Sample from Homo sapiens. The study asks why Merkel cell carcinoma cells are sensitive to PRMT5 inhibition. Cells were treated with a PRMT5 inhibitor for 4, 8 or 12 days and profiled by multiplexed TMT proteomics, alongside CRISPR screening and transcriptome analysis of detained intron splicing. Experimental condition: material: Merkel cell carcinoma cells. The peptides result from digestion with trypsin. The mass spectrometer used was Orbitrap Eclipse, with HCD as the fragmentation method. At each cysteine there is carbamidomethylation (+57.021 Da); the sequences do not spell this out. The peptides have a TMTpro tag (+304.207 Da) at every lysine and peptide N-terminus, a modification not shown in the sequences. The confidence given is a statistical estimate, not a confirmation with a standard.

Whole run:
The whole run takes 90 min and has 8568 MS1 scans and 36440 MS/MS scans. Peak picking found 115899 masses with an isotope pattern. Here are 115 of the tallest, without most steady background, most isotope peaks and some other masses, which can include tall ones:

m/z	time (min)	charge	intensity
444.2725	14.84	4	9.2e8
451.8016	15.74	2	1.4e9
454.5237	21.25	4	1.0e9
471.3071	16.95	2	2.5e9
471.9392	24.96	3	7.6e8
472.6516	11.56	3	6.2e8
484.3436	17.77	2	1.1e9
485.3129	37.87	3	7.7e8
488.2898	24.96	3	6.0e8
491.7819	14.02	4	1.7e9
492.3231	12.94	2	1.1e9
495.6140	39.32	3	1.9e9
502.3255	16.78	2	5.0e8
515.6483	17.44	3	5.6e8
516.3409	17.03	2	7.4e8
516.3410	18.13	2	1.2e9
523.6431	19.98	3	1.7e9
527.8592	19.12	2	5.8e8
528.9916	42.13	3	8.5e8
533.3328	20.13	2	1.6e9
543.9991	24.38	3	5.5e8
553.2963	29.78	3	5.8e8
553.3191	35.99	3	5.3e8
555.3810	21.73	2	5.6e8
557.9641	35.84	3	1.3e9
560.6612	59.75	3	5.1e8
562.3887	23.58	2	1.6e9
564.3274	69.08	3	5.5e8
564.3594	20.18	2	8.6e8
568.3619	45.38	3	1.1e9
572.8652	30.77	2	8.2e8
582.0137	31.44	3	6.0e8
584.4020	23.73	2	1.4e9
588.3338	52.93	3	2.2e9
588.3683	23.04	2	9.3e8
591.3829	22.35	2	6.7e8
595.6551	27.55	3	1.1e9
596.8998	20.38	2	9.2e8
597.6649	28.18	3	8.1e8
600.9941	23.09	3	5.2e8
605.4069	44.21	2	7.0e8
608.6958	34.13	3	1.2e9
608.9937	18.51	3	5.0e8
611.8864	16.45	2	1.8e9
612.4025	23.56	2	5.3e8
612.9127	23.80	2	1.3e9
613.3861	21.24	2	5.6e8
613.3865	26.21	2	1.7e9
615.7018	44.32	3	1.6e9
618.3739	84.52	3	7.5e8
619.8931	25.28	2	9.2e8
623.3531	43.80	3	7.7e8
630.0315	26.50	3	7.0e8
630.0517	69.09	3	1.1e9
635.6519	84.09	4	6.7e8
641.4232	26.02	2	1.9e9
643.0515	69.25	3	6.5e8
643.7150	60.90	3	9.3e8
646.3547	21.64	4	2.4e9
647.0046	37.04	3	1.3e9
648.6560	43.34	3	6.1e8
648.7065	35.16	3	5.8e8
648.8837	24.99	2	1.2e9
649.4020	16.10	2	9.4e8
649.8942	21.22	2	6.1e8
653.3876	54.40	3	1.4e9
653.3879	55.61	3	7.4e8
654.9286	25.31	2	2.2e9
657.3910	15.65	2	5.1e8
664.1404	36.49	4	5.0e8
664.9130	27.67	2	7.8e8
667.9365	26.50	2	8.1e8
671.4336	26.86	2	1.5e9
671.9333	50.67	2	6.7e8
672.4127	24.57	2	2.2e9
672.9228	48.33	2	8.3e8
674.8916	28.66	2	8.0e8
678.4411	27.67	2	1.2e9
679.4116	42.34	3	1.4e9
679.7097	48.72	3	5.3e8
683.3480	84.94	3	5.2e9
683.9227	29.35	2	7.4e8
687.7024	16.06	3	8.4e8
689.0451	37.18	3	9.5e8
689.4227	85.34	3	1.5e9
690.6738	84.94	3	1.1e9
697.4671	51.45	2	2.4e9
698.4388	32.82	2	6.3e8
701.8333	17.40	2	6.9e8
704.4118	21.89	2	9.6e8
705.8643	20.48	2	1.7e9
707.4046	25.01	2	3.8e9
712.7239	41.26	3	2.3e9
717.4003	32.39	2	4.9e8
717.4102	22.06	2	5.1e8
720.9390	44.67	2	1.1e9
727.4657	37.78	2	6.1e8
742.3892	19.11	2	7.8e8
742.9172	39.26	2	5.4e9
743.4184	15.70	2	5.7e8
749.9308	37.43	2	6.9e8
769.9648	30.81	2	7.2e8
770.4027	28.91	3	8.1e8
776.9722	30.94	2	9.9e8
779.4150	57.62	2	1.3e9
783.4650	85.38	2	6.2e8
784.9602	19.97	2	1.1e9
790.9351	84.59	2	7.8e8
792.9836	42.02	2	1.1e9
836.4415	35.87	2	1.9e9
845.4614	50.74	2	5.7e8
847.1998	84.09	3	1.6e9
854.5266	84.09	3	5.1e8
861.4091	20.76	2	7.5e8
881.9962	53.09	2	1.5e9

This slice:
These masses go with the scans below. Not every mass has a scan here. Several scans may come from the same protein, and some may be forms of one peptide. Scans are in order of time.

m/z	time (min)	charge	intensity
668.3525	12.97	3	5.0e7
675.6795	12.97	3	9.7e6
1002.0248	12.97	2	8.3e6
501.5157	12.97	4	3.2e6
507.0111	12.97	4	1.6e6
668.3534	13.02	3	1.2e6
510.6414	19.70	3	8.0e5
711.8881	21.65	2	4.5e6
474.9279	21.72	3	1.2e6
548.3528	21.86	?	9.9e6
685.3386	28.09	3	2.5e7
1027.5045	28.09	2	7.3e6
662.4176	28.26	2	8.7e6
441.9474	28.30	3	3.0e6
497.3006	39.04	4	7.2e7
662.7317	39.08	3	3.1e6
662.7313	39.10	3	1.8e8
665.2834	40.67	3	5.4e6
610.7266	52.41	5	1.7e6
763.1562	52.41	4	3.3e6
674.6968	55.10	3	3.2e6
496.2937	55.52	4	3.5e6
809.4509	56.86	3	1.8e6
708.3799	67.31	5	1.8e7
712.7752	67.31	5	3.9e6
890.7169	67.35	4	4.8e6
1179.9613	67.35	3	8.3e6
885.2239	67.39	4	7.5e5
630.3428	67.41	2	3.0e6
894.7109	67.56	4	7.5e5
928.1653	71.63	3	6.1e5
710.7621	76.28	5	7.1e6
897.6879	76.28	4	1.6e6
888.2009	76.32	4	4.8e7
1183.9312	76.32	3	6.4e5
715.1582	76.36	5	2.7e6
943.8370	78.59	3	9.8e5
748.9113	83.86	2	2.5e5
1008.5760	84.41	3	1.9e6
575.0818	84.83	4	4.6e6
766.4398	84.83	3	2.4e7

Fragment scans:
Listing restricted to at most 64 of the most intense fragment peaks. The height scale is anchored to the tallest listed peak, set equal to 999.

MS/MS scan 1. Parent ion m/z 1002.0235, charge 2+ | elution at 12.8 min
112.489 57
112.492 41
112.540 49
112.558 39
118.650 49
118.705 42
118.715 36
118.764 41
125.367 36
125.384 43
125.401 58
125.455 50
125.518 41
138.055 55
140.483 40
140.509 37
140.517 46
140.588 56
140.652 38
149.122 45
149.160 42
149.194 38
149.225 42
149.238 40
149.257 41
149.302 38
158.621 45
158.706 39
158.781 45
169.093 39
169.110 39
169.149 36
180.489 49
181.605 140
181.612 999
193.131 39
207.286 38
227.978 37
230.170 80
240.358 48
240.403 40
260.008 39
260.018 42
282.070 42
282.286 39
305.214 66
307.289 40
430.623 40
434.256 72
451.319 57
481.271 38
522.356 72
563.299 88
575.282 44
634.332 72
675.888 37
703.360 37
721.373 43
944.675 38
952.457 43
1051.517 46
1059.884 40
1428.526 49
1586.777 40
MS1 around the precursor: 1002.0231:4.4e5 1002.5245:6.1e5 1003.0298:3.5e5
Fragment ions: 451.32 = y1 +K, 522.36 = y2 +A, 434.26 = b1 +E, 563.30 = b2 +E, 634.33 = b3 +A, 721.37 = b4 +S, 952.46 = b7 +GSS, 1051.52 = b8 +V, 703.36 = b4-H2O, 305.21 = whole tag
Putative IDs:
1) EEASGSSVTAEEAK (0.90)

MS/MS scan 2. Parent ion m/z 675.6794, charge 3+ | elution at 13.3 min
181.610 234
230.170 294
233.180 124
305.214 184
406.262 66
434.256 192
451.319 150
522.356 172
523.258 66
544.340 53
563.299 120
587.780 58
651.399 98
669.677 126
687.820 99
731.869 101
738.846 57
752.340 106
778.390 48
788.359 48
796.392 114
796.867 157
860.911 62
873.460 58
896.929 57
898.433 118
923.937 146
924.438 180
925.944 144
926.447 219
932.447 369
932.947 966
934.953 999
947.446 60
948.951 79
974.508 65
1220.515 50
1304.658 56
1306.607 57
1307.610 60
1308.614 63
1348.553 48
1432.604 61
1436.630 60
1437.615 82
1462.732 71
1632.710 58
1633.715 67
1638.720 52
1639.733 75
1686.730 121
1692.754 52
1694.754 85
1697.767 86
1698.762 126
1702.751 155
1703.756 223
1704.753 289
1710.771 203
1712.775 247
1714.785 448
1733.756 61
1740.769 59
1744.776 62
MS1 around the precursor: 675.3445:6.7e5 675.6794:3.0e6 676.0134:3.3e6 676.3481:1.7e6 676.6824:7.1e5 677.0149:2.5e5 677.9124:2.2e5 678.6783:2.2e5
Against scan 1, the neutral mass is about 21.98 Da heavier. Recurring here: scan 1's b1, b2, y1 and y2.
Fragment ions: 451.32 = y1 +K, 522.36 = y2 +A, 651.40 = y3 +E, 873.46 = y5 +AE[Cation:Na], 974.51 = y6 +T, 1304.66 = y10, 1462.73 = y12 +AS, 731.87 = y12²⁺, 796.39 = y13²⁺ +E, 434.26 = b1 +E, 563.30 = b2 +E, 778.39 = b5 +ASG, 406.26 = a1, 669.68 = prec-H2O³⁺, 305.21 = whole tag
Putative IDs:
1) EEASGSSVTAEEAK with a sodium ion in place of a proton (+21.982 Da) (unlocalised) (0.90)

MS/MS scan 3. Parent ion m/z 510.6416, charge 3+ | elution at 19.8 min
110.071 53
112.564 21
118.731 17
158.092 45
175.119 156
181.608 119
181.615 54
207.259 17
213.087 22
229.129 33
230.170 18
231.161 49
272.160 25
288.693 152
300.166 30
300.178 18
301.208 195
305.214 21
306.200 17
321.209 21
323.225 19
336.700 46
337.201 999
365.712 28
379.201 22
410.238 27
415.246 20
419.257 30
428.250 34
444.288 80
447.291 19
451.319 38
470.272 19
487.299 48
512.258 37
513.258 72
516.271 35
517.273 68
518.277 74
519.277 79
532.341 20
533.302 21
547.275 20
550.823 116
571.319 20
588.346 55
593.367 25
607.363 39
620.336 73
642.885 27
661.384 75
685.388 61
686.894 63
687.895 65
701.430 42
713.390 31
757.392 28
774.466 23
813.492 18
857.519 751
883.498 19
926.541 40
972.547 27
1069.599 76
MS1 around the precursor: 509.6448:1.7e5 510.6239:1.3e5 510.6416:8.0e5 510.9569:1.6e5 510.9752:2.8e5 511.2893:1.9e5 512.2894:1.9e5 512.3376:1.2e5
Fragment ions: 175.12 = y1 +R, 487.30 = y5, 588.35 = y6 +T, 701.43 = y7 +I, 857.52 = y9 +GV, 972.55 = y10 +N[Deamidated], 1069.60 = y11 +P, 231.16 = b1²⁺ +R, 337.20 = b3²⁺ +PN[Deamidated], 365.71 = b4²⁺ +G, 415.25 = b5²⁺ +V, 550.82 = b8²⁺ +ITG, 607.36 = b9²⁺ +L, 642.89 = b10²⁺ +A, 158.09 = y1-NH3, 229.13 = y2-NH3, 300.17 = y3-NH3, 470.27 = y5-NH3, 571.32 = y6-NH3, 713.39 = b4-NH3, 213.09 = int PN[Deamidated], 272.16 = int ITG, 305.21 = whole tag
Putative IDs:
1) RPN[Deamidated]GVITGLAAR (0.99)

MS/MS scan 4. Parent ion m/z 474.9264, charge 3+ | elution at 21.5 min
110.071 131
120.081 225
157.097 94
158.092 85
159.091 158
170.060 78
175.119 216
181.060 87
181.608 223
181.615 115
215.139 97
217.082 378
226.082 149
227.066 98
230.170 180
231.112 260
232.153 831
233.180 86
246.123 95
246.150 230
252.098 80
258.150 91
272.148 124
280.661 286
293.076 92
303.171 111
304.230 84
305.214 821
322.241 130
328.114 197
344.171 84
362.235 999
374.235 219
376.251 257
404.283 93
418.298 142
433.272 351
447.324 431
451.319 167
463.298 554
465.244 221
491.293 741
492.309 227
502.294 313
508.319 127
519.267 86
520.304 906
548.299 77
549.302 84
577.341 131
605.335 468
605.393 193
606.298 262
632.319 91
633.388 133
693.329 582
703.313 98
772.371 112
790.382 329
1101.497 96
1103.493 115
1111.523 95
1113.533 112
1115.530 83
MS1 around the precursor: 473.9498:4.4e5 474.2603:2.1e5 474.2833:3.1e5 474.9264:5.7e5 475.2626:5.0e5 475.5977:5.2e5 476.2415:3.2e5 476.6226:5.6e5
Fragment ions: 175.12 = y1 +R, 519.27 = y4 +ASW, 606.30 = y5 +S, 693.33 = y6 +S, 790.38 = y7 +P, 362.24 = b1 +G, 433.27 = b2 +A, 520.30 = b3 +S, 633.39 = b4 +L, 158.09 = y1-NH3, 344.17 = y2-NH3, 772.37 = y7-H2O, 502.29 = b3-H2O, 492.31 = a3, 605.39 = a4, 159.09 = imm W, 305.21 = whole tag
Putative IDs:
1) GASLPSSASWR (0.99)

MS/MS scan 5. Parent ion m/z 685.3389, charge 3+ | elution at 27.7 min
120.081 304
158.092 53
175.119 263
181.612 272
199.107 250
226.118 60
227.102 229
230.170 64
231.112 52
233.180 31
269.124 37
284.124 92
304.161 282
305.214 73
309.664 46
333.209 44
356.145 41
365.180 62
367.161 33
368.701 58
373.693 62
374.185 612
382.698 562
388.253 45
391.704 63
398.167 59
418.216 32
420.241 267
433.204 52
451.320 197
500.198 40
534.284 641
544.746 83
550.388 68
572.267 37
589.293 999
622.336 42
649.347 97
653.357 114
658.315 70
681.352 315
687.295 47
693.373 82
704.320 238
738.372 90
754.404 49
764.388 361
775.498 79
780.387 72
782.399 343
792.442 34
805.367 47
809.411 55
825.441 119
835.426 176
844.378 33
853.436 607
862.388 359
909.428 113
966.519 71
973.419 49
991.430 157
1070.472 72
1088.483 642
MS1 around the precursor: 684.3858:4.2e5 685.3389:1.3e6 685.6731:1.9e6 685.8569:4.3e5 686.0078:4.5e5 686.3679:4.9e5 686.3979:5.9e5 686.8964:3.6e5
Fragment ions: 175.12 = y1 +R, 304.16 = y2 +E, 433.20 = y3 +E, 589.29 = y5 +GV, 704.32 = y6 +N[Deamidated], 805.37 = y7 +T, 862.39 = y8 +G, 991.43 = y9 +E, 1088.48 = y10 +P, 544.75 = y10²⁺, 420.24 = b1 +D, 534.28 = b2 +N, 681.35 = b3 +F, 782.40 = b4 +T, 853.44 = b5 +A, 966.52 = b6 +I, 158.09 = y1-NH3, 572.27 = y5-NH3, 687.30 = y6-NH3, 844.38 = y8-H2O, 973.42 = y9-H2O, 1070.47 = y10-H2O, 764.39 = b4-H2O, 835.43 = b5-H2O, 653.36 = a3, 754.40 = a4, 825.44 = a5, 199.11 = int PE-CO, 227.10 = int PE, 284.12 = int PEG, 500.20 = int PEGTN[Deamidated], 120.08 = imm F, 305.21 = whole tag
Putative IDs:
1) DNFTAIPEGTN[Deamidated]GVEER (0.99)

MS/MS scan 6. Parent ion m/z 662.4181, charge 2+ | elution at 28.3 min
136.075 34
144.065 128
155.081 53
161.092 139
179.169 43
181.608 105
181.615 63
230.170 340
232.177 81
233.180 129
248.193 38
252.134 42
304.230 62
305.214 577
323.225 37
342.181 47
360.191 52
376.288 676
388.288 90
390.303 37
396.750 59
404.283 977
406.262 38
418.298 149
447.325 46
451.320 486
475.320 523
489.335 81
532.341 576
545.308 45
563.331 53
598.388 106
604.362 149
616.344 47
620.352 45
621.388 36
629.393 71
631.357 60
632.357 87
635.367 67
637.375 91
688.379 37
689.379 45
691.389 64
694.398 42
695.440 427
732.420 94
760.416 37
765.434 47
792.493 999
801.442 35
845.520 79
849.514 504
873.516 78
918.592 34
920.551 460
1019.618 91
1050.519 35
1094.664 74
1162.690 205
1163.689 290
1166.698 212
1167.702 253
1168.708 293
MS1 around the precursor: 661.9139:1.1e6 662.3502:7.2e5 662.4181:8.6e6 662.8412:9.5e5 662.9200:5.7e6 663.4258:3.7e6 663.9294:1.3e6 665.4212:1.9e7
Fragment ions: 451.32 = y1 +K, 598.39 = y2 +F, 695.44 = y3 +P, 792.49 = y4 +P, 396.75 = y4²⁺, 849.51 = y5 +G, 920.55 = y6 +A, 404.28 = b1 +V, 475.32 = b2 +A, 532.34 = b3 +G, 629.39 = b4 +P, 873.52 = b6 +PF, 376.29 = a1, 447.33 = a2, 845.52 = a6, 155.08 = int GP, 252.13 = int GPP, 342.18 = int PPF, 305.21 = whole tag
Putative IDs:
1) VAGPPFK (0.99)

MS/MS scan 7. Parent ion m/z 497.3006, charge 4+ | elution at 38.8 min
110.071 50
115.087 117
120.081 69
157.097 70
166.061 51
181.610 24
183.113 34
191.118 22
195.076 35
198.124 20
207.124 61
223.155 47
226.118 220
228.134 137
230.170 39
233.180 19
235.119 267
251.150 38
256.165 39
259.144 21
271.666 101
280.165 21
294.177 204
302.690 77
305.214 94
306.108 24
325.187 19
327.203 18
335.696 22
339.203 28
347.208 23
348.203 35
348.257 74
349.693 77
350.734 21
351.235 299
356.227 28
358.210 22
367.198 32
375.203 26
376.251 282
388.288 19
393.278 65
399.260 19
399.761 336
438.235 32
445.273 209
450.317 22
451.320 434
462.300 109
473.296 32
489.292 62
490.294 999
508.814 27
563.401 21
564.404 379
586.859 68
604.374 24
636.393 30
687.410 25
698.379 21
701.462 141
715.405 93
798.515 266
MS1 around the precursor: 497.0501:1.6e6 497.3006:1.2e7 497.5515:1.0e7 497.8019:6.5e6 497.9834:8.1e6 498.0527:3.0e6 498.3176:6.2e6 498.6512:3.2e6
Fragment ions: 451.32 = y1 +K, 564.40 = y2 +I, 701.46 = y3 +H, 351.24 = y3²⁺, 798.52 = y4 +P, 399.76 = y4²⁺, 473.30 = y5²⁺ +F, 508.81 = y6²⁺ +A, 586.86 = y8²⁺ +GV, 636.39 = y9²⁺ +V, 376.25 = b1 +A, 490.29 = b2 +N, 715.41 = b4 +PQ, 698.38 = b4-NH3, 348.26 = a1, 462.30 = a2, 687.41 = a4, 157.10 = int VG, 198.12 = int PQ-CO, 207.12 = int PH-CO, 223.16 = int HI-CO, 226.12 = int PQ, 228.13 = int QV, 235.12 = int PH, 251.15 = int HI, 256.17 = int VGV, 325.19 = int PQV, 327.20 = int VGVA, 348.20 = int PHI, 375.20 = int GVAF, 110.07 = imm H, 120.08 = imm F, 305.21 = whole tag
Putative IDs:
1) ANPQVGVAFPHIK (0.99)

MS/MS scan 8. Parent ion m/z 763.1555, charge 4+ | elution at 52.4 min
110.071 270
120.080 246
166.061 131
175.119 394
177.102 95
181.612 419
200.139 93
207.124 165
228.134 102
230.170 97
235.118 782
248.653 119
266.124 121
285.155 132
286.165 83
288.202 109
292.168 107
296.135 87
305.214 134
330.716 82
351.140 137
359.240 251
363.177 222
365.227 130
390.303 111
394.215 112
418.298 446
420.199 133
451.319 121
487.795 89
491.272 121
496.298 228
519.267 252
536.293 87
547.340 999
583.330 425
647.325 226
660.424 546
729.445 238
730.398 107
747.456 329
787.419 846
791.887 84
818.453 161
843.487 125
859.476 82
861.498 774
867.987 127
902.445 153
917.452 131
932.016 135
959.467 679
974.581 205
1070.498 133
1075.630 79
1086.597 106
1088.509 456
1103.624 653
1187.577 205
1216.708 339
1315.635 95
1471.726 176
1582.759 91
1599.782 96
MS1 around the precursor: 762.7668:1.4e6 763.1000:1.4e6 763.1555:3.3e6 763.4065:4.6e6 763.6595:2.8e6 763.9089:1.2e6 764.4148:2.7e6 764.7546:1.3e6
Fragment ions: 175.12 = y1 +R, 288.20 = y2 +I, 359.24 = y3 +A, 496.30 = y4 +H, 248.65 = y4²⁺, 583.33 = y5 +S, 292.17 = y5²⁺, 730.40 = y6 +F, 787.42 = y7 +G, 394.22 = y7²⁺, 902.45 = y8 +D, 959.47 = y9 +G, 1088.51 = y10 +E, 1187.58 = y11 +V, 1315.64 = y12 +Q, 1471.73 = y14 +GV, 1599.78 = y15 +Q, 917.45 = y17²⁺ +PH, 418.30 = b1 +L, 547.34 = b2 +E, 660.42 = b3 +L, 747.46 = b4 +S, 861.50 = b5 +N, 974.58 = b6 +L, 1103.62 = b7 +E, 1216.71 = b8 +I, 818.45 = b12²⁺, 867.99 = b13²⁺ +V, 932.02 = b14²⁺ +Q, 1070.50 = y10-H2O, 1582.76 = y15-NH3, 791.89 = y15-NH3²⁺, 729.45 = b4-H2O, 843.49 = b5-H2O, 1086.60 = b7-NH3, 859.48 = b13-NH3²⁺, 390.30 = a1, 1075.63 = a7, 200.14 = int NL-CO, 207.12 = int PH-CO, 228.13 = int NL, 235.12 = int PH, 266.12 = int HQ, 285.16 = int QGV, 296.14 = int SHA, 363.18 = int PHQ, 420.20 = int PHQG, 519.27 = int PHQGV, 647.33 = int PHQGVQ, 110.07 = imm H, 120.08 = imm F, 305.21 = whole tag
Putative IDs:
1) LELSNLEIPHQGVQVEGDGFSHAIR (0.99)

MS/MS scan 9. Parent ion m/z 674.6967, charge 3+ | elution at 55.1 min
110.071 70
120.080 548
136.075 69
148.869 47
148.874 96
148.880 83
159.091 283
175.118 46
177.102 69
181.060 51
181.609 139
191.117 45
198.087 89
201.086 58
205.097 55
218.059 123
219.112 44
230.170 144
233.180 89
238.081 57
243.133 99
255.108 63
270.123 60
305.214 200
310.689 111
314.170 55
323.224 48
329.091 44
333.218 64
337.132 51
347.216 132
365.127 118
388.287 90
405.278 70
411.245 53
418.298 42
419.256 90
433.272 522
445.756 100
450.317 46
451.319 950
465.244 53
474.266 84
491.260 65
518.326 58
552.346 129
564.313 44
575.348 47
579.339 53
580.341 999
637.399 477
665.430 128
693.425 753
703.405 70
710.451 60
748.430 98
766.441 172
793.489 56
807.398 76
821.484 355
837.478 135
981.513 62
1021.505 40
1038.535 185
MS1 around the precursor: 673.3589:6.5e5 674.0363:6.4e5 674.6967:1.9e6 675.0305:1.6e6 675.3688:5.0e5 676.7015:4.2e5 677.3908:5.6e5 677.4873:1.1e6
Fragment ions: 451.32 = y1 +K, 637.40 = y2 +W, 766.44 = y3 +E, 837.48 = y4 +A, 433.27 = b1 +Q, 580.34 = b2 +F, 693.43 = b3 +I, 821.48 = b4 +Q, 981.51 = b5 +C, 1038.54 = b6 +G, 310.69 = y2-NH3²⁺, 748.43 = y3-H2O, 1021.51 = b6-NH3, 405.28 = a1, 552.35 = a2, 665.43 = a3, 793.49 = a4, 177.10 = int GF-CO, 191.12 = int FA-CO, 201.09 = int AE, 205.10 = int GF, 218.06 = int CG, 219.11 = int FA, 365.13 = int CGF, 120.08 = imm F, 159.09 = imm W, 305.21 = whole tag
Putative IDs:
1) QFIQCGFAEWK (0.99)

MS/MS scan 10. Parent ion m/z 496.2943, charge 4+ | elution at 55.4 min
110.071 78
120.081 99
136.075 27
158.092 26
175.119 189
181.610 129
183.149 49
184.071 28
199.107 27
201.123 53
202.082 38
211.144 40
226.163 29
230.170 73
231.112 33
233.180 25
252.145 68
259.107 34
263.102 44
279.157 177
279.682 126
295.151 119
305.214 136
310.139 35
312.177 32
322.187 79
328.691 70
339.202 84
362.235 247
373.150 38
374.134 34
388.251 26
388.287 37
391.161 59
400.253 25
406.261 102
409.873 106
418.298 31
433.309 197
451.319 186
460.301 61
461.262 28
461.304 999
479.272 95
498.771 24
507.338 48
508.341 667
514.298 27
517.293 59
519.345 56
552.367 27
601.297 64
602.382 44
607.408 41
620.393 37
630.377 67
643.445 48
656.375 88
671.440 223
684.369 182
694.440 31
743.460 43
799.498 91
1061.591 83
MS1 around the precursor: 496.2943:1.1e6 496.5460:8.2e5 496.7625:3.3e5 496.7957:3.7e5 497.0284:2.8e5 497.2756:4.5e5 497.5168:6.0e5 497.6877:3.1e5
Fragment ions: 451.32 = y1 +K, 226.16 = y1²⁺, 508.34 = y2 +G, 607.41 = y3 +V, 694.44 = y4 +S, 362.24 = b1 +G, 461.30 = b2 +V, 671.44 = b4 +PL, 799.50 = b5 +Q, 1061.59 = b7 +FD, 433.31 = a2, 643.45 = a4, 183.15 = int PL-CO, 184.07 = int NS-H2O, 202.08 = int NS, 211.14 = int PL, 263.10 = int FD, 339.20 = int PLQ, 391.16 = int QFD, 601.30 = int PLQFD, 120.08 = imm F, 305.21 = whole tag
Putative IDs:
1) GVPLQFDINSVGK (0.99)

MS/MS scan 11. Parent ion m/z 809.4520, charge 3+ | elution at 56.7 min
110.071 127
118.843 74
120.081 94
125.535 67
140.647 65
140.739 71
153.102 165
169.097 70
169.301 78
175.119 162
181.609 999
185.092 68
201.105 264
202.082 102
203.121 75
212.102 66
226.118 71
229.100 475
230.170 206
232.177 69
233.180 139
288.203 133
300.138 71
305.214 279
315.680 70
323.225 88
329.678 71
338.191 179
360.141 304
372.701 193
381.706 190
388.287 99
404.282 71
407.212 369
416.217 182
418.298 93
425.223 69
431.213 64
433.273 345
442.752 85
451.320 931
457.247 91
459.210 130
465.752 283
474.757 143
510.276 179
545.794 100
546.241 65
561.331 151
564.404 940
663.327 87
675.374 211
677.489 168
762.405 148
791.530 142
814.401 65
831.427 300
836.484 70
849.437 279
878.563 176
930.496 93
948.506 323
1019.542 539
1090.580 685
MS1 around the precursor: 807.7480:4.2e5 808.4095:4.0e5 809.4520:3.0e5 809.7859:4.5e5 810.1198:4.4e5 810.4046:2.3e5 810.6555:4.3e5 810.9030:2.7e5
Fragment ions: 451.32 = y1 +K, 564.40 = y2 +L, 677.49 = y3 +I, 791.53 = y4 +N, 878.56 = y5 +S, 433.27 = b1 +Q, 561.33 = b2 +Q, 675.37 = b3 +N, 762.41 = b4 +S, 849.44 = b5 +S, 948.51 = b6 +V, 1019.54 = b7 +A, 1090.58 = b8 +A, 831.43 = b5-H2O, 930.50 = b6-H2O, 169.10 = int AP, 201.11 = int PM-CO, 202.08 = int NS, 229.10 = int PM, 300.14 = int APM, 360.14 = int PMM, 459.21 = int PMMV, 546.24 = int PMMVS, 305.21 = whole tag
Putative IDs:
1) QQNSSVAAPMMVSNILK (0.99)

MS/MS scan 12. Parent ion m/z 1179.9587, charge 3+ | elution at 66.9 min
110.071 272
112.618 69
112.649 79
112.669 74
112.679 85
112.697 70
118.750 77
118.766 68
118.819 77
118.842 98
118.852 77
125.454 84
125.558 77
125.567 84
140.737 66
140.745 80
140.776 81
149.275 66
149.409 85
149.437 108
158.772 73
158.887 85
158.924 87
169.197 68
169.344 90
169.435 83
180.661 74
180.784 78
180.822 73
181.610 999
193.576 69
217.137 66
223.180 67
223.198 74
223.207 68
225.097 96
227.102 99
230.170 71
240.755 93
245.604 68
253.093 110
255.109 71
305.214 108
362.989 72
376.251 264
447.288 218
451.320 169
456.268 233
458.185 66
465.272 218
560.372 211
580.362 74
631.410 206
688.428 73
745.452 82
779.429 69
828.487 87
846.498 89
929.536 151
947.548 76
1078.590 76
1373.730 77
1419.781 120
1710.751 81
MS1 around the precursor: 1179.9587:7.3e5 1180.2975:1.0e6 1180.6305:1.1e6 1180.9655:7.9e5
Fragment ions: 451.32 = y1 +K, 580.36 = y2 +E, 376.25 = b1 +A, 447.29 = b2 +A, 560.37 = b3 +L, 631.41 = b4 +A, 688.43 = b5 +G, 745.45 = b6 +G, 846.50 = b7 +T, 947.55 = b8 +T, 1078.59 = b9 +M, 1419.78 = b12 +IID, 828.49 = b7-H2O, 929.54 = b8-H2O, 110.07 = imm H, 305.21 = whole tag
Putative IDs:
1) AALAGGTTMIIDHVVPEPESSLTEAYEK (0.90)

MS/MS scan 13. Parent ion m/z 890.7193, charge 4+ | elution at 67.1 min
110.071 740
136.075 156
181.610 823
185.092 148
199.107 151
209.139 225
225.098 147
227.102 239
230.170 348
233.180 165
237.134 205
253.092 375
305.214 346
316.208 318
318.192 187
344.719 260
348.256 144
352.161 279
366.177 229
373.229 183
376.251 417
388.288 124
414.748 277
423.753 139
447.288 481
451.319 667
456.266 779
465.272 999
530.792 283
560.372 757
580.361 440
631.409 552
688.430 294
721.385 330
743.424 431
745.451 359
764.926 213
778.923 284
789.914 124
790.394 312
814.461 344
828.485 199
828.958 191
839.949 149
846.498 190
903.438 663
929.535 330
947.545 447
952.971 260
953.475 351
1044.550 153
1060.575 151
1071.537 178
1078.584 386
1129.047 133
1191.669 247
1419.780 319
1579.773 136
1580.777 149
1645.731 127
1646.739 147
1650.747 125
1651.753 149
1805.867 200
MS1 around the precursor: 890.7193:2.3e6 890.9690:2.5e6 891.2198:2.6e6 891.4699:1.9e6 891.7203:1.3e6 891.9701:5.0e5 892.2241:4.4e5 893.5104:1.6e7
Relative to scan 12, this peptide measures about 21.99 Da heavier. The peaks in common include that scan's b5, b6, b7, b8, b9, b12, y1 and y2.
Fragment ions: 451.32 = y1 +K, 580.36 = y2 +E, 743.42 = y3 +Y, 814.46 = y4 +A, 1044.55 = y6 +TE, 1579.77 = y11, 790.39 = y11²⁺, 1805.87 = y13 +PE, 903.44 = y13²⁺, 952.97 = y14²⁺ +V, 376.25 = b1 +A, 447.29 = b2 +A, 560.37 = b3 +L, 631.41 = b4 +A, 688.43 = b5 +G, 745.45 = b6 +G, 846.50 = b7 +T, 947.55 = b8 +T, 1078.58 = b9 +M, 1191.67 = b10 +I, 1419.78 = b12 +ID, 778.92 = b13²⁺ +H, 828.49 = b7-H2O, 929.54 = b8-H2O, 1060.58 = b9-H2O, 348.26 = a1, 199.11 = int PE-CO, 209.14 = int HV-CO, 225.10 = int DH-CO, 227.10 = int PE, 237.13 = int HV, 253.09 = int DH, 352.16 = int DHV, 366.18 = int IDH, 110.07 = imm H, 136.08 = imm Y, 305.21 = whole tag, 953.48 = y14²⁺ 13C, 1580.78 = y11 13C
Putative IDs:
1) AALAGGTTMIIDHVVPEPESSLTEAYEK, carrying a sodium ion in place of a proton (+21.982 Da) at an undetermined site (0.90)

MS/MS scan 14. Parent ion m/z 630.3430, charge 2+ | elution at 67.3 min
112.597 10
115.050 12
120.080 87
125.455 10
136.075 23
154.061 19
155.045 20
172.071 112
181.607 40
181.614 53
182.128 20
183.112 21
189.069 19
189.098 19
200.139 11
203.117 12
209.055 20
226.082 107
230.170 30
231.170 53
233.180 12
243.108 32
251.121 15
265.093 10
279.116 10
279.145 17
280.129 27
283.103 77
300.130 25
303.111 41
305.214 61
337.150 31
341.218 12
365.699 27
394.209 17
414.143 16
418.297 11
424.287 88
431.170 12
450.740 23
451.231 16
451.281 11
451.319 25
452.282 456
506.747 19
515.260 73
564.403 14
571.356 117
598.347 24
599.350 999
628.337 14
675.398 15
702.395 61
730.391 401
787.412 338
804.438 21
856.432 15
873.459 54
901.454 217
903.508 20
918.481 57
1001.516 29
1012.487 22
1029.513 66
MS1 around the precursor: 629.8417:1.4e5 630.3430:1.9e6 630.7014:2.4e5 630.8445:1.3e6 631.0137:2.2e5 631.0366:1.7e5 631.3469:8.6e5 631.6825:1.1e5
Fragment ions: 231.17 = y2 +VL, 452.28 = b1 +F, 599.35 = b2 +F, 730.39 = b3 +M, 787.41 = b4 +G, 901.45 = b5 +N, 1029.51 = b6 +Q, 341.22 = y3-H2O, 1012.49 = b6-NH3, 424.29 = a1, 571.36 = a2, 702.40 = a3, 873.46 = a5, 1001.52 = a6, 172.07 = int GN, 189.07 = int MG, 243.11 = int NQ, 251.12 = int FM-CO, 279.12 = int FM, 300.13 = int GNQ, 303.11 = int MGN, 431.17 = int MGNQ, 120.08 = imm F, 305.21 = whole tag
Putative IDs:
1) FFMGNQVL (0.99)

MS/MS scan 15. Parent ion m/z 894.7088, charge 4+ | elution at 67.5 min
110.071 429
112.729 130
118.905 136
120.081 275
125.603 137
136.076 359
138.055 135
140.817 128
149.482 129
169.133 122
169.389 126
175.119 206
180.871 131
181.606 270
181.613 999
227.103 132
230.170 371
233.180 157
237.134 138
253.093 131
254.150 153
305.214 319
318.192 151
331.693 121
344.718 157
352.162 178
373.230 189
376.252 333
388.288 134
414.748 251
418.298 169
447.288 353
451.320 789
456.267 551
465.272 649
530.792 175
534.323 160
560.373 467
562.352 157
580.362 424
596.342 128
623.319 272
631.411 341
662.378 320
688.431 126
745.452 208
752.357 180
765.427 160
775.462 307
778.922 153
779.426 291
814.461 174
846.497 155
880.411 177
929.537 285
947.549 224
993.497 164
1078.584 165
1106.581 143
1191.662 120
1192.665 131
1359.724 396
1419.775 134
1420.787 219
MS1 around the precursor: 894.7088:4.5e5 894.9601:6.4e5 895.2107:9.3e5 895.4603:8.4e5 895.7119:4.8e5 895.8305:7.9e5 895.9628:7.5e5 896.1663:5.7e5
Relative to scan 12, the neutral mass is about 37.95 Da heavier. Shared peaks include that scan's b5, b6, b7, b8, b9, b12, y1 and y2.
Fragment ions: 451.32 = y1 +K, 580.36 = y2 +E, 814.46 = y4 +AY, 376.25 = b1 +A, 447.29 = b2 +A, 560.37 = b3 +L, 631.41 = b4 +A, 688.43 = b5 +G, 745.45 = b6 +G, 846.50 = b7 +T, 947.55 = b8 +T, 1078.58 = b9 +M, 1191.66 = b10 +I, 1419.78 = b12 +ID, 778.92 = b13²⁺ +H, 562.35 = y2-H2O, 929.54 = b8-H2O, 352.16 = int DHV, 110.07 = imm H, 136.08 = imm Y, 305.21 = whole tag, 1192.67 = b10 13C, 1420.79 = b12 13C
Putative IDs:
1) AALAGGTTMIIDHVVPEPESSLTEAYEK and a calcium ion in place of two protons (+37.947 Da), position not fixed by the fragments (0.90)

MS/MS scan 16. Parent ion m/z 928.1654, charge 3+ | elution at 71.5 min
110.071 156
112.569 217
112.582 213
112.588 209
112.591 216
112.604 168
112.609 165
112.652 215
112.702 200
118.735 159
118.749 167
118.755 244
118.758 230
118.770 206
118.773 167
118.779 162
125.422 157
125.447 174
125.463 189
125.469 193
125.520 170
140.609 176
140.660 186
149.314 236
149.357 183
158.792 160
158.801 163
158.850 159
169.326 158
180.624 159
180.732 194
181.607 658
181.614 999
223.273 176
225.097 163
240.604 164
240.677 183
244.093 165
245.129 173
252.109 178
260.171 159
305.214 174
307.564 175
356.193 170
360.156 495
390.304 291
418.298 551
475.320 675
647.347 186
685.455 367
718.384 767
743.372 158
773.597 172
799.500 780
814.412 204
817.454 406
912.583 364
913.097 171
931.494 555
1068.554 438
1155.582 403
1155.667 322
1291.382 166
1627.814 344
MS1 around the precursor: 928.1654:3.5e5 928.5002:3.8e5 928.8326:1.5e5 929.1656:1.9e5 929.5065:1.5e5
Fragment ions: 647.35 = y6, 718.38 = y7 +A, 817.45 = y8 +V, 931.49 = y9 +N, 1068.55 = y10 +H, 1155.58 = y11 +S, 1627.81 = y15, 814.41 = y15²⁺, 418.30 = b1 +L, 475.32 = b2 +G, 685.46 = b4 +PL, 799.50 = b5 +N, 912.58 = b6 +L, 1155.67 = b8 +QD, 390.30 = a1, 225.10 = int SH, 244.09 = int QD, 245.13 = int PF, 252.11 = int HN, 356.19 = int NLQ, 360.16 = int DPF, 110.07 = imm H, 305.21 = whole tag
Putative IDs:
1) LGPLNLQDPFDLSHNVAANVTSR (0.99)

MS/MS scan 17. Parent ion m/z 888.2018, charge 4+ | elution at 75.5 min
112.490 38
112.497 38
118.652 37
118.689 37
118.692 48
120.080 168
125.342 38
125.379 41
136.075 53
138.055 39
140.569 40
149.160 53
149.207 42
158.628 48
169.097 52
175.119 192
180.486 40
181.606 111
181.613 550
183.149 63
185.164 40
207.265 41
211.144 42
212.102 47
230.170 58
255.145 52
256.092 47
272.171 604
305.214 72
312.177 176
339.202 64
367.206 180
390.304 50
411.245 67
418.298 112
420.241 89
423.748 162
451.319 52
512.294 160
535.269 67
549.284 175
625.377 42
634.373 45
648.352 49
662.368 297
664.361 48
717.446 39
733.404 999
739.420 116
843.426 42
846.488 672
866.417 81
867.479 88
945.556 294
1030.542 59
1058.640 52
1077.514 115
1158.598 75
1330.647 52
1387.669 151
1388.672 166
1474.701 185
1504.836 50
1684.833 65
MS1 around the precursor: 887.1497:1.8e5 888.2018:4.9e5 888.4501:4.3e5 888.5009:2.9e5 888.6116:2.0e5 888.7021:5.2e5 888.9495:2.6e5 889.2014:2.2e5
Fragment ions: 175.12 = y1 +R, 312.18 = y2 +H, 411.25 = y3 +V, 512.29 = y4 +T, 625.38 = y5 +I, 739.42 = y6 +N, 867.48 = y7 +Q, 1030.54 = y8 +Y, 1158.60 = y9 +Q, 1330.65 = y11 +GD, 1387.67 = y12 +G, 1474.70 = y13 +S, 1684.83 = y15 +PL, 420.24 = b1 +D, 549.28 = b2 +E, 662.37 = b3 +I, 733.40 = b4 +A, 846.49 = b5 +L, 945.56 = b6 +V, 1058.64 = b7 +L, 634.37 = a3, 183.15 = int PL-CO, 211.14 = int PL, 212.10 = int NP, 120.08 = imm F, 136.08 = imm Y, 305.21 = whole tag, 1388.67 = y12 13C
Putative IDs:
1) DEIALVLFGTDGTDNPLSGGDQYQNITVHR (0.99)

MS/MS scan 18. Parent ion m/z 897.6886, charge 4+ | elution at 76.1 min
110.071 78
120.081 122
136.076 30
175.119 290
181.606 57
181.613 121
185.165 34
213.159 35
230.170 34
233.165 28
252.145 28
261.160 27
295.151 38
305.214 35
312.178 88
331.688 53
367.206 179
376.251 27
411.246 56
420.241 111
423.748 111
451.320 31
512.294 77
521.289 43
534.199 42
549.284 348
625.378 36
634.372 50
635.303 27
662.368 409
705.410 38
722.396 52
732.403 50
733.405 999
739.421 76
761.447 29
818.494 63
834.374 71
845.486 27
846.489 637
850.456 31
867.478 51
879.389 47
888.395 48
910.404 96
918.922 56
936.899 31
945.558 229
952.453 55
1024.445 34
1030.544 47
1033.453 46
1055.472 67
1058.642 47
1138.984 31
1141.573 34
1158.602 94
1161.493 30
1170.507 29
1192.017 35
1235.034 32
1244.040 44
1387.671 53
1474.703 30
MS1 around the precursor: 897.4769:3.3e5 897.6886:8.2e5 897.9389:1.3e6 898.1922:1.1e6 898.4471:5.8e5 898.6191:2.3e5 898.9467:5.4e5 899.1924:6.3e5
Compared with scan 17, the neutral mass is about 37.95 Da heavier. Recurring here: scan 17's y4, y5, y6, y7, y8, y9, y12 and y13.
Fragment ions: 175.12 = y1 +R, 312.18 = y2 +H, 411.25 = y3 +V, 512.29 = y4 +T, 625.38 = y5 +I, 739.42 = y6 +N, 867.48 = y7 +Q, 1030.54 = y8 +Y, 1158.60 = y9 +Q, 1387.67 = y12 +GGD, 1474.70 = y13 +S, 1055.47 = y19²⁺, 1192.02 = y22²⁺ +GTD, 952.45 = y26³⁺, 420.24 = b1 +D, 549.28 = b2 +E, 662.37 = b3 +I, 733.41 = b4 +A, 846.49 = b5 +L, 945.56 = b6 +V, 1058.64 = b7 +L, 295.15 = y2-NH3, 722.40 = y6-NH3, 850.46 = y7-NH3, 1141.57 = y9-NH3, 521.29 = a2, 634.37 = a3, 705.41 = a4, 818.49 = a5, 185.17 = int LV-CO, 213.16 = int LV, 233.17 = int LF-CO, 261.16 = int LF, 110.07 = imm H, 120.08 = imm F, 136.08 = imm Y, 305.21 = whole tag
Putative IDs:
1) DEIALVLFGTDGTDNPLSGGDQYQNITVHR + a potassium ion in place of a proton (+37.956 Da) (site open) (0.90)

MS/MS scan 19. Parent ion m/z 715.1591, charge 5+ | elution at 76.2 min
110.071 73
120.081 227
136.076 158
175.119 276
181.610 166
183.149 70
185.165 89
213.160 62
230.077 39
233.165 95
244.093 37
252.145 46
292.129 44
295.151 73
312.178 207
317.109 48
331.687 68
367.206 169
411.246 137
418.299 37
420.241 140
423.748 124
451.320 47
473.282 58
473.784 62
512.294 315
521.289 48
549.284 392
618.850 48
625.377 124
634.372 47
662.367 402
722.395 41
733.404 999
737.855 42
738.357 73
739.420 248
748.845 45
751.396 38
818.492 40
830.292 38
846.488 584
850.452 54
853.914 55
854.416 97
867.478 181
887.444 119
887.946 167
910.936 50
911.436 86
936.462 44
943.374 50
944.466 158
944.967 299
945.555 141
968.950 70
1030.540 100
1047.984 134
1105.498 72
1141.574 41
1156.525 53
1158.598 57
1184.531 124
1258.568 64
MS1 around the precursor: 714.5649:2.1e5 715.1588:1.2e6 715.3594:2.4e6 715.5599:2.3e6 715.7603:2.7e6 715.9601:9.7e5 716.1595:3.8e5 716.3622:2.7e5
Fragment ions: none made
Putative IDs: unidentified

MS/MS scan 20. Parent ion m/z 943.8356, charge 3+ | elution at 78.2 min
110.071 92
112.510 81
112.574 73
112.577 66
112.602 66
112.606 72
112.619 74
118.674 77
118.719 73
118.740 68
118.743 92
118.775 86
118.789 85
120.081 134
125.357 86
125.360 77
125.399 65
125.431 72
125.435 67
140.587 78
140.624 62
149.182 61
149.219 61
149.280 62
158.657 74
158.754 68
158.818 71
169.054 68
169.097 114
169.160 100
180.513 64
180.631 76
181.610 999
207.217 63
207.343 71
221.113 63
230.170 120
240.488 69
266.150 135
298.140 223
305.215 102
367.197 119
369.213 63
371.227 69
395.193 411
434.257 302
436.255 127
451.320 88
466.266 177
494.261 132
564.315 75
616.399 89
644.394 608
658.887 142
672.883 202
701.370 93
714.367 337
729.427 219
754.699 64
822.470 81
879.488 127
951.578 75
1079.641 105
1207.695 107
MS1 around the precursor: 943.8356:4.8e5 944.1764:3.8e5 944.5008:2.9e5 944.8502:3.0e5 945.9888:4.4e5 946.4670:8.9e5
Fragment ions: 221.11 = y2 +TT, 714.37 = y7, 434.26 = b1 +E, 644.39 = b3 +PL, 951.58 = b6 +PPI, 1079.64 = b7 +Q, 1207.70 = b8 +Q, 672.88 = b9²⁺ +H, 729.43 = b10²⁺ +I, 822.47 = b11²⁺ +W, 879.49 = b12²⁺ +N, 616.40 = a3, 266.15 = int PPA, 298.14 = int PAE, 395.19 = int PPAE, 436.26 = int PPIQ, 494.26 = int PPAEV, 564.32 = int PPIQQ, 701.37 = int PPIQQH, 110.07 = imm H, 305.22 = whole tag
Putative IDs:
1) EPLPPIQQHIWNMLNPPAEVTT (0.99)

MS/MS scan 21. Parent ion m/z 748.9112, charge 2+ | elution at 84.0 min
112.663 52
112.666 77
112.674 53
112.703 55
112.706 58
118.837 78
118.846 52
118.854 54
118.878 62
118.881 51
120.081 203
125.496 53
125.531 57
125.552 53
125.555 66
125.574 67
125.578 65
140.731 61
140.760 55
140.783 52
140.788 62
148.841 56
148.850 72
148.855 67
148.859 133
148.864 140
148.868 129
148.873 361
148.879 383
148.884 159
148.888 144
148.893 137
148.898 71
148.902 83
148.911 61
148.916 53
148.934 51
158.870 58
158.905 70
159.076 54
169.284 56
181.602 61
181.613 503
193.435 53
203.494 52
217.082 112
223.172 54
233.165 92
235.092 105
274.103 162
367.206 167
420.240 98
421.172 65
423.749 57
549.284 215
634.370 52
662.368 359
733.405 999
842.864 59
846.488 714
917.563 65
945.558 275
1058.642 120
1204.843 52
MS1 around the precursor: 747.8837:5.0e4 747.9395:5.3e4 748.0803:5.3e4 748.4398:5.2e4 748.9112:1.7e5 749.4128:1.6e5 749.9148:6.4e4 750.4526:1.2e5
Against scan 17, the neutral mass is about 2052.97 Da lighter. Shared peaks include that scan's b1, b2, b3, b4, b5, b6 and b7.
Fragment ions: 235.09 = y2 +TD, 420.24 = b1 +D, 549.28 = b2 +E, 662.37 = b3 +I, 733.41 = b4 +A, 846.49 = b5 +L, 945.56 = b6 +V, 1058.64 = b7 +L, 217.08 = y2-H2O, 274.10 = y3-H2O, 421.17 = y4-H2O, 634.37 = a3, 917.56 = a6, 159.08 = int GT, 120.08 = imm F
Putative IDs:
1) DEIALVLFGTD (0.99)

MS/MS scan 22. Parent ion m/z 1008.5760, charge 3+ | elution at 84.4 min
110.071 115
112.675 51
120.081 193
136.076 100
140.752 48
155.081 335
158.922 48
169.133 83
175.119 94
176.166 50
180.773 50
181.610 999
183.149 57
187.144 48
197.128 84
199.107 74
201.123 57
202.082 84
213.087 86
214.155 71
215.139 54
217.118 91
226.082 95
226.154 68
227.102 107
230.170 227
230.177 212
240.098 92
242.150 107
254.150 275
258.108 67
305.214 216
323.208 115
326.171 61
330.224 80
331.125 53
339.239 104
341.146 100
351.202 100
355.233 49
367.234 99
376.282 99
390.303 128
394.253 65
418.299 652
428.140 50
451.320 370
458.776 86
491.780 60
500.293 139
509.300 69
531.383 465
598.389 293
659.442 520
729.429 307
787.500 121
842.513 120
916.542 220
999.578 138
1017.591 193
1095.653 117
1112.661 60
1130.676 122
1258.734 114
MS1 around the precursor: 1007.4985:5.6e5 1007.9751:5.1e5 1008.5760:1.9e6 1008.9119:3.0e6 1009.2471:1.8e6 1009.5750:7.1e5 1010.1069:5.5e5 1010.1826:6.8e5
Fragment ions: 451.32 = y1 +K, 598.39 = y2 +F, 729.43 = y3 +M, 842.51 = y4 +I, 1095.65 = y7 +PGV, 418.30 = b1 +I, 531.38 = b2 +I, 659.44 = b3 +Q, 787.50 = b4 +Q, 916.54 = b5 +E, 1017.59 = b6 +T, 1130.68 = b7 +L, 1258.73 = b8 +Q, 999.58 = b6-H2O, 1112.66 = b7-H2O, 390.30 = a1, 155.08 = int PG, 187.14 = int TL-CO, 197.13 = int TL-H2O, 199.11 = int EP-CO, 202.08 = int NS, 214.16 = int IQ-CO, 215.14 = int TL, 227.10 = int EP, 240.10 = int QE-H2O, 242.15 = int IQ, 254.15 = int PGV, 258.11 = int QE, 331.13 = int SNE, 341.15 = int NEP, 355.23 = int LQL, 367.23 = int PGVI, 120.08 = imm F, 305.21 = whole tag
Putative IDs:
1) IIQQETLQLINSNEPGVIMFK (0.99)

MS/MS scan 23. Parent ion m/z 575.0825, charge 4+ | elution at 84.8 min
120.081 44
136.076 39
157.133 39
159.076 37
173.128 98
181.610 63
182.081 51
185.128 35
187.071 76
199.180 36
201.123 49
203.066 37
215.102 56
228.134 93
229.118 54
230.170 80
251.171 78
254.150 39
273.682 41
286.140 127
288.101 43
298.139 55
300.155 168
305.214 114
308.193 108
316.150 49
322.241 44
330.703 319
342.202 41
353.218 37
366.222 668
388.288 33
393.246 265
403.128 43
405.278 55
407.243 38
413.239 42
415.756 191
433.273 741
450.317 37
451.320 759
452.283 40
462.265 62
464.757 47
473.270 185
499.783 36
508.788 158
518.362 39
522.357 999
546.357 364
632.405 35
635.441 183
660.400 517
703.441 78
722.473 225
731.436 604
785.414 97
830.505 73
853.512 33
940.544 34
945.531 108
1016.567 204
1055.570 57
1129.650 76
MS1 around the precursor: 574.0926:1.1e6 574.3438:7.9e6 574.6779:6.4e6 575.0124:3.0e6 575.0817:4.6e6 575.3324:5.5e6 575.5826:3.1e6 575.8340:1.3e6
Fragment ions: 451.32 = y1 +K, 522.36 = y2 +A, 635.44 = y3 +L, 722.47 = y4 +S, 853.51 = y5 +M, 940.54 = y6 +S, 1055.57 = y7 +D, 433.27 = b1 +Q, 546.36 = b2 +L, 660.40 = b3 +N, 731.44 = b4 +A, 830.51 = b5 +V, 945.53 = b6 +D, 1016.57 = b7 +A, 1129.65 = b8 +L, 462.27 = y6-NH3²⁺, 405.28 = a1, 518.36 = a2, 632.41 = a3, 703.44 = a4, 157.13 = int AL-CO, 159.08 = int DA-CO, 173.13 = int SL-CO, 185.13 = int AL, 187.07 = int DA, 201.12 = int SL, 203.07 = int DS, 215.10 = int VD, 228.13 = int LN, 229.12 = int ID, 286.14 = int AVD, 298.14 = int IDS-H2O, 300.16 = int DAL, 316.15 = int IDS, 342.20 = int LID, 413.24 = int DALI, 305.21 = whole tag
Putative IDs:
1) QLNAVDALIDSMSLAK (0.99)

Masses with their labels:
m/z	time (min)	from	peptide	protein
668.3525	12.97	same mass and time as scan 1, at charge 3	EEASGSSVTAEEAK	XRCC5
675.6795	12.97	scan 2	EEASGSSVTAEEAK with a sodium ion in place of a proton (+21.982 Da); the site is not settled	XRCC5
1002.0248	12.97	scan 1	EEASGSSVTAEEAK	XRCC5
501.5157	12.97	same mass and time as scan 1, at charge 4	EEASGSSVTAEEAK	XRCC5
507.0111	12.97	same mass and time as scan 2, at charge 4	EEASGSSVTAEEAK with a sodium ion in place of a proton (+21.982 Da); the site is not settled	XRCC5
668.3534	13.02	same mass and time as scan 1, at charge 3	EEASGSSVTAEEAK	XRCC5
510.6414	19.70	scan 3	RPN[Deamidated]GVITGLAAR	FYTTD1
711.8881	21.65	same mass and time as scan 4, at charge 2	GASLPSSASWR	TUT1
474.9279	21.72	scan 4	GASLPSSASWR	TUT1
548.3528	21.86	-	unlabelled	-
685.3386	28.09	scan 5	DNFTAIPEGTN[Deamidated]GVEER	DPYSL3
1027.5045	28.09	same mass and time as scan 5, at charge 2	DNFTAIPEGTN[Deamidated]GVEER	DPYSL3
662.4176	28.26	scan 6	VAGPPFK	MED14
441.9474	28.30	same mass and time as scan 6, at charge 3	VAGPPFK	MED14
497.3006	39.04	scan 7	ANPQVGVAFPHIK	XRCC5
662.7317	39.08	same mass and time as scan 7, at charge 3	ANPQVGVAFPHIK	XRCC5
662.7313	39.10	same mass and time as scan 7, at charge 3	ANPQVGVAFPHIK	XRCC5
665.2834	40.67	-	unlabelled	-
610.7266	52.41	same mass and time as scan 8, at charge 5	LELSNLEIPHQGVQVEGDGFSHAIR	MED14
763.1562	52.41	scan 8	LELSNLEIPHQGVQVEGDGFSHAIR	MED14
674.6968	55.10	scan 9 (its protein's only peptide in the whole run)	QFIQCGFAEWK	CEP44 (rests on one peptide)
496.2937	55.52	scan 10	GVPLQFDINSVGK	FYTTD1
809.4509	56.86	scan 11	QQNSSVAAPMMVSNILK	MED14
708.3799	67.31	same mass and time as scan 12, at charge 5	AALAGGTTMIIDHVVPEPESSLTEAYEK	DPYSL3
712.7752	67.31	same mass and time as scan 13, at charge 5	AALAGGTTMIIDHVVPEPESSLTEAYEK with a sodium ion in place of a proton (+21.982 Da) (unlocalised)	DPYSL3
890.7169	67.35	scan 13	AALAGGTTMIIDHVVPEPESSLTEAYEK, carrying a sodium ion in place of a proton (+21.982 Da) at an undetermined site	DPYSL3
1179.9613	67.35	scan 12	AALAGGTTMIIDHVVPEPESSLTEAYEK	DPYSL3
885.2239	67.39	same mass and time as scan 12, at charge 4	AALAGGTTMIIDHVVPEPESSLTEAYEK	DPYSL3
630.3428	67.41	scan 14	FFMGNQVL	XRCC5
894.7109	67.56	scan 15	AALAGGTTMIIDHVVPEPESSLTEAYEK and a calcium ion in place of two protons (+37.947 Da), position not fixed by the fragments	DPYSL3
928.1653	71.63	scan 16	LGPLNLQDPFDLSHNVAANVTSR	TUT1
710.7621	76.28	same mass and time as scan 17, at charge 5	DEIALVLFGTDGTDNPLSGGDQYQNITVHR	XRCC5
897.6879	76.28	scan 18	DEIALVLFGTDGTDNPLSGGDQYQNITVHR + a potassium ion in place of a proton (+37.956 Da) (site open)	XRCC5
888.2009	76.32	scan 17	DEIALVLFGTDGTDNPLSGGDQYQNITVHR	XRCC5
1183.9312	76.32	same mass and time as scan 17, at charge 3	DEIALVLFGTDGTDNPLSGGDQYQNITVHR	XRCC5
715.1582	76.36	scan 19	unlabelled	-
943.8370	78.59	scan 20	EPLPPIQQHIWNMLNPPAEVTT	XRCC5
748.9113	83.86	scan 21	DEIALVLFGTD	XRCC5
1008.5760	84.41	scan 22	IIQQETLQLINSNEPGVIMFK	MED14
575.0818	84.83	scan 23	QLNAVDALIDSMSLAK	XRCC5
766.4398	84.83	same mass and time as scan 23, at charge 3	QLNAVDALIDSMSLAK	XRCC5

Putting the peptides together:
- Scans 1, 2, 7, 14, 17, 18, 20, 21 and 23: 7 peptides of X-ray repair cross-complementing protein 5 (XRCC5, P13010). These scans cover residues 52-81, 355-362, 401-413, 450-465, 503-524 and 689-702 of its 732 residues.
- Scans 3 and 10: 2 peptides of UAP56-interacting factor (FYTTD1, Q96QD9). These scans cover residues 97-108 and 273-285 of its 318 residues.
- Scans 4 and 16: 2 peptides of Speckle targeted PIP5K1A-regulated poly(A) polymerase (TUT1, Q9H6E5). These scans cover residues 536-558 and 757-767 of its 874 residues.
- Scans 5, 12, 13 and 15: 2 peptides of Dihydropyrimidinase-related protein 3 (DPYSL3, Q14195). These scans cover residues 95-122 and 346-361 of its 570 residues.
- Scans 6, 8, 11 and 22: 4 peptides of Mediator of RNA polymerase II transcription subunit 14 (MED14, O60244). These scans cover residues 659-683, 1223-1243, 1289-1295 and 1404-1420 of its 1454 residues.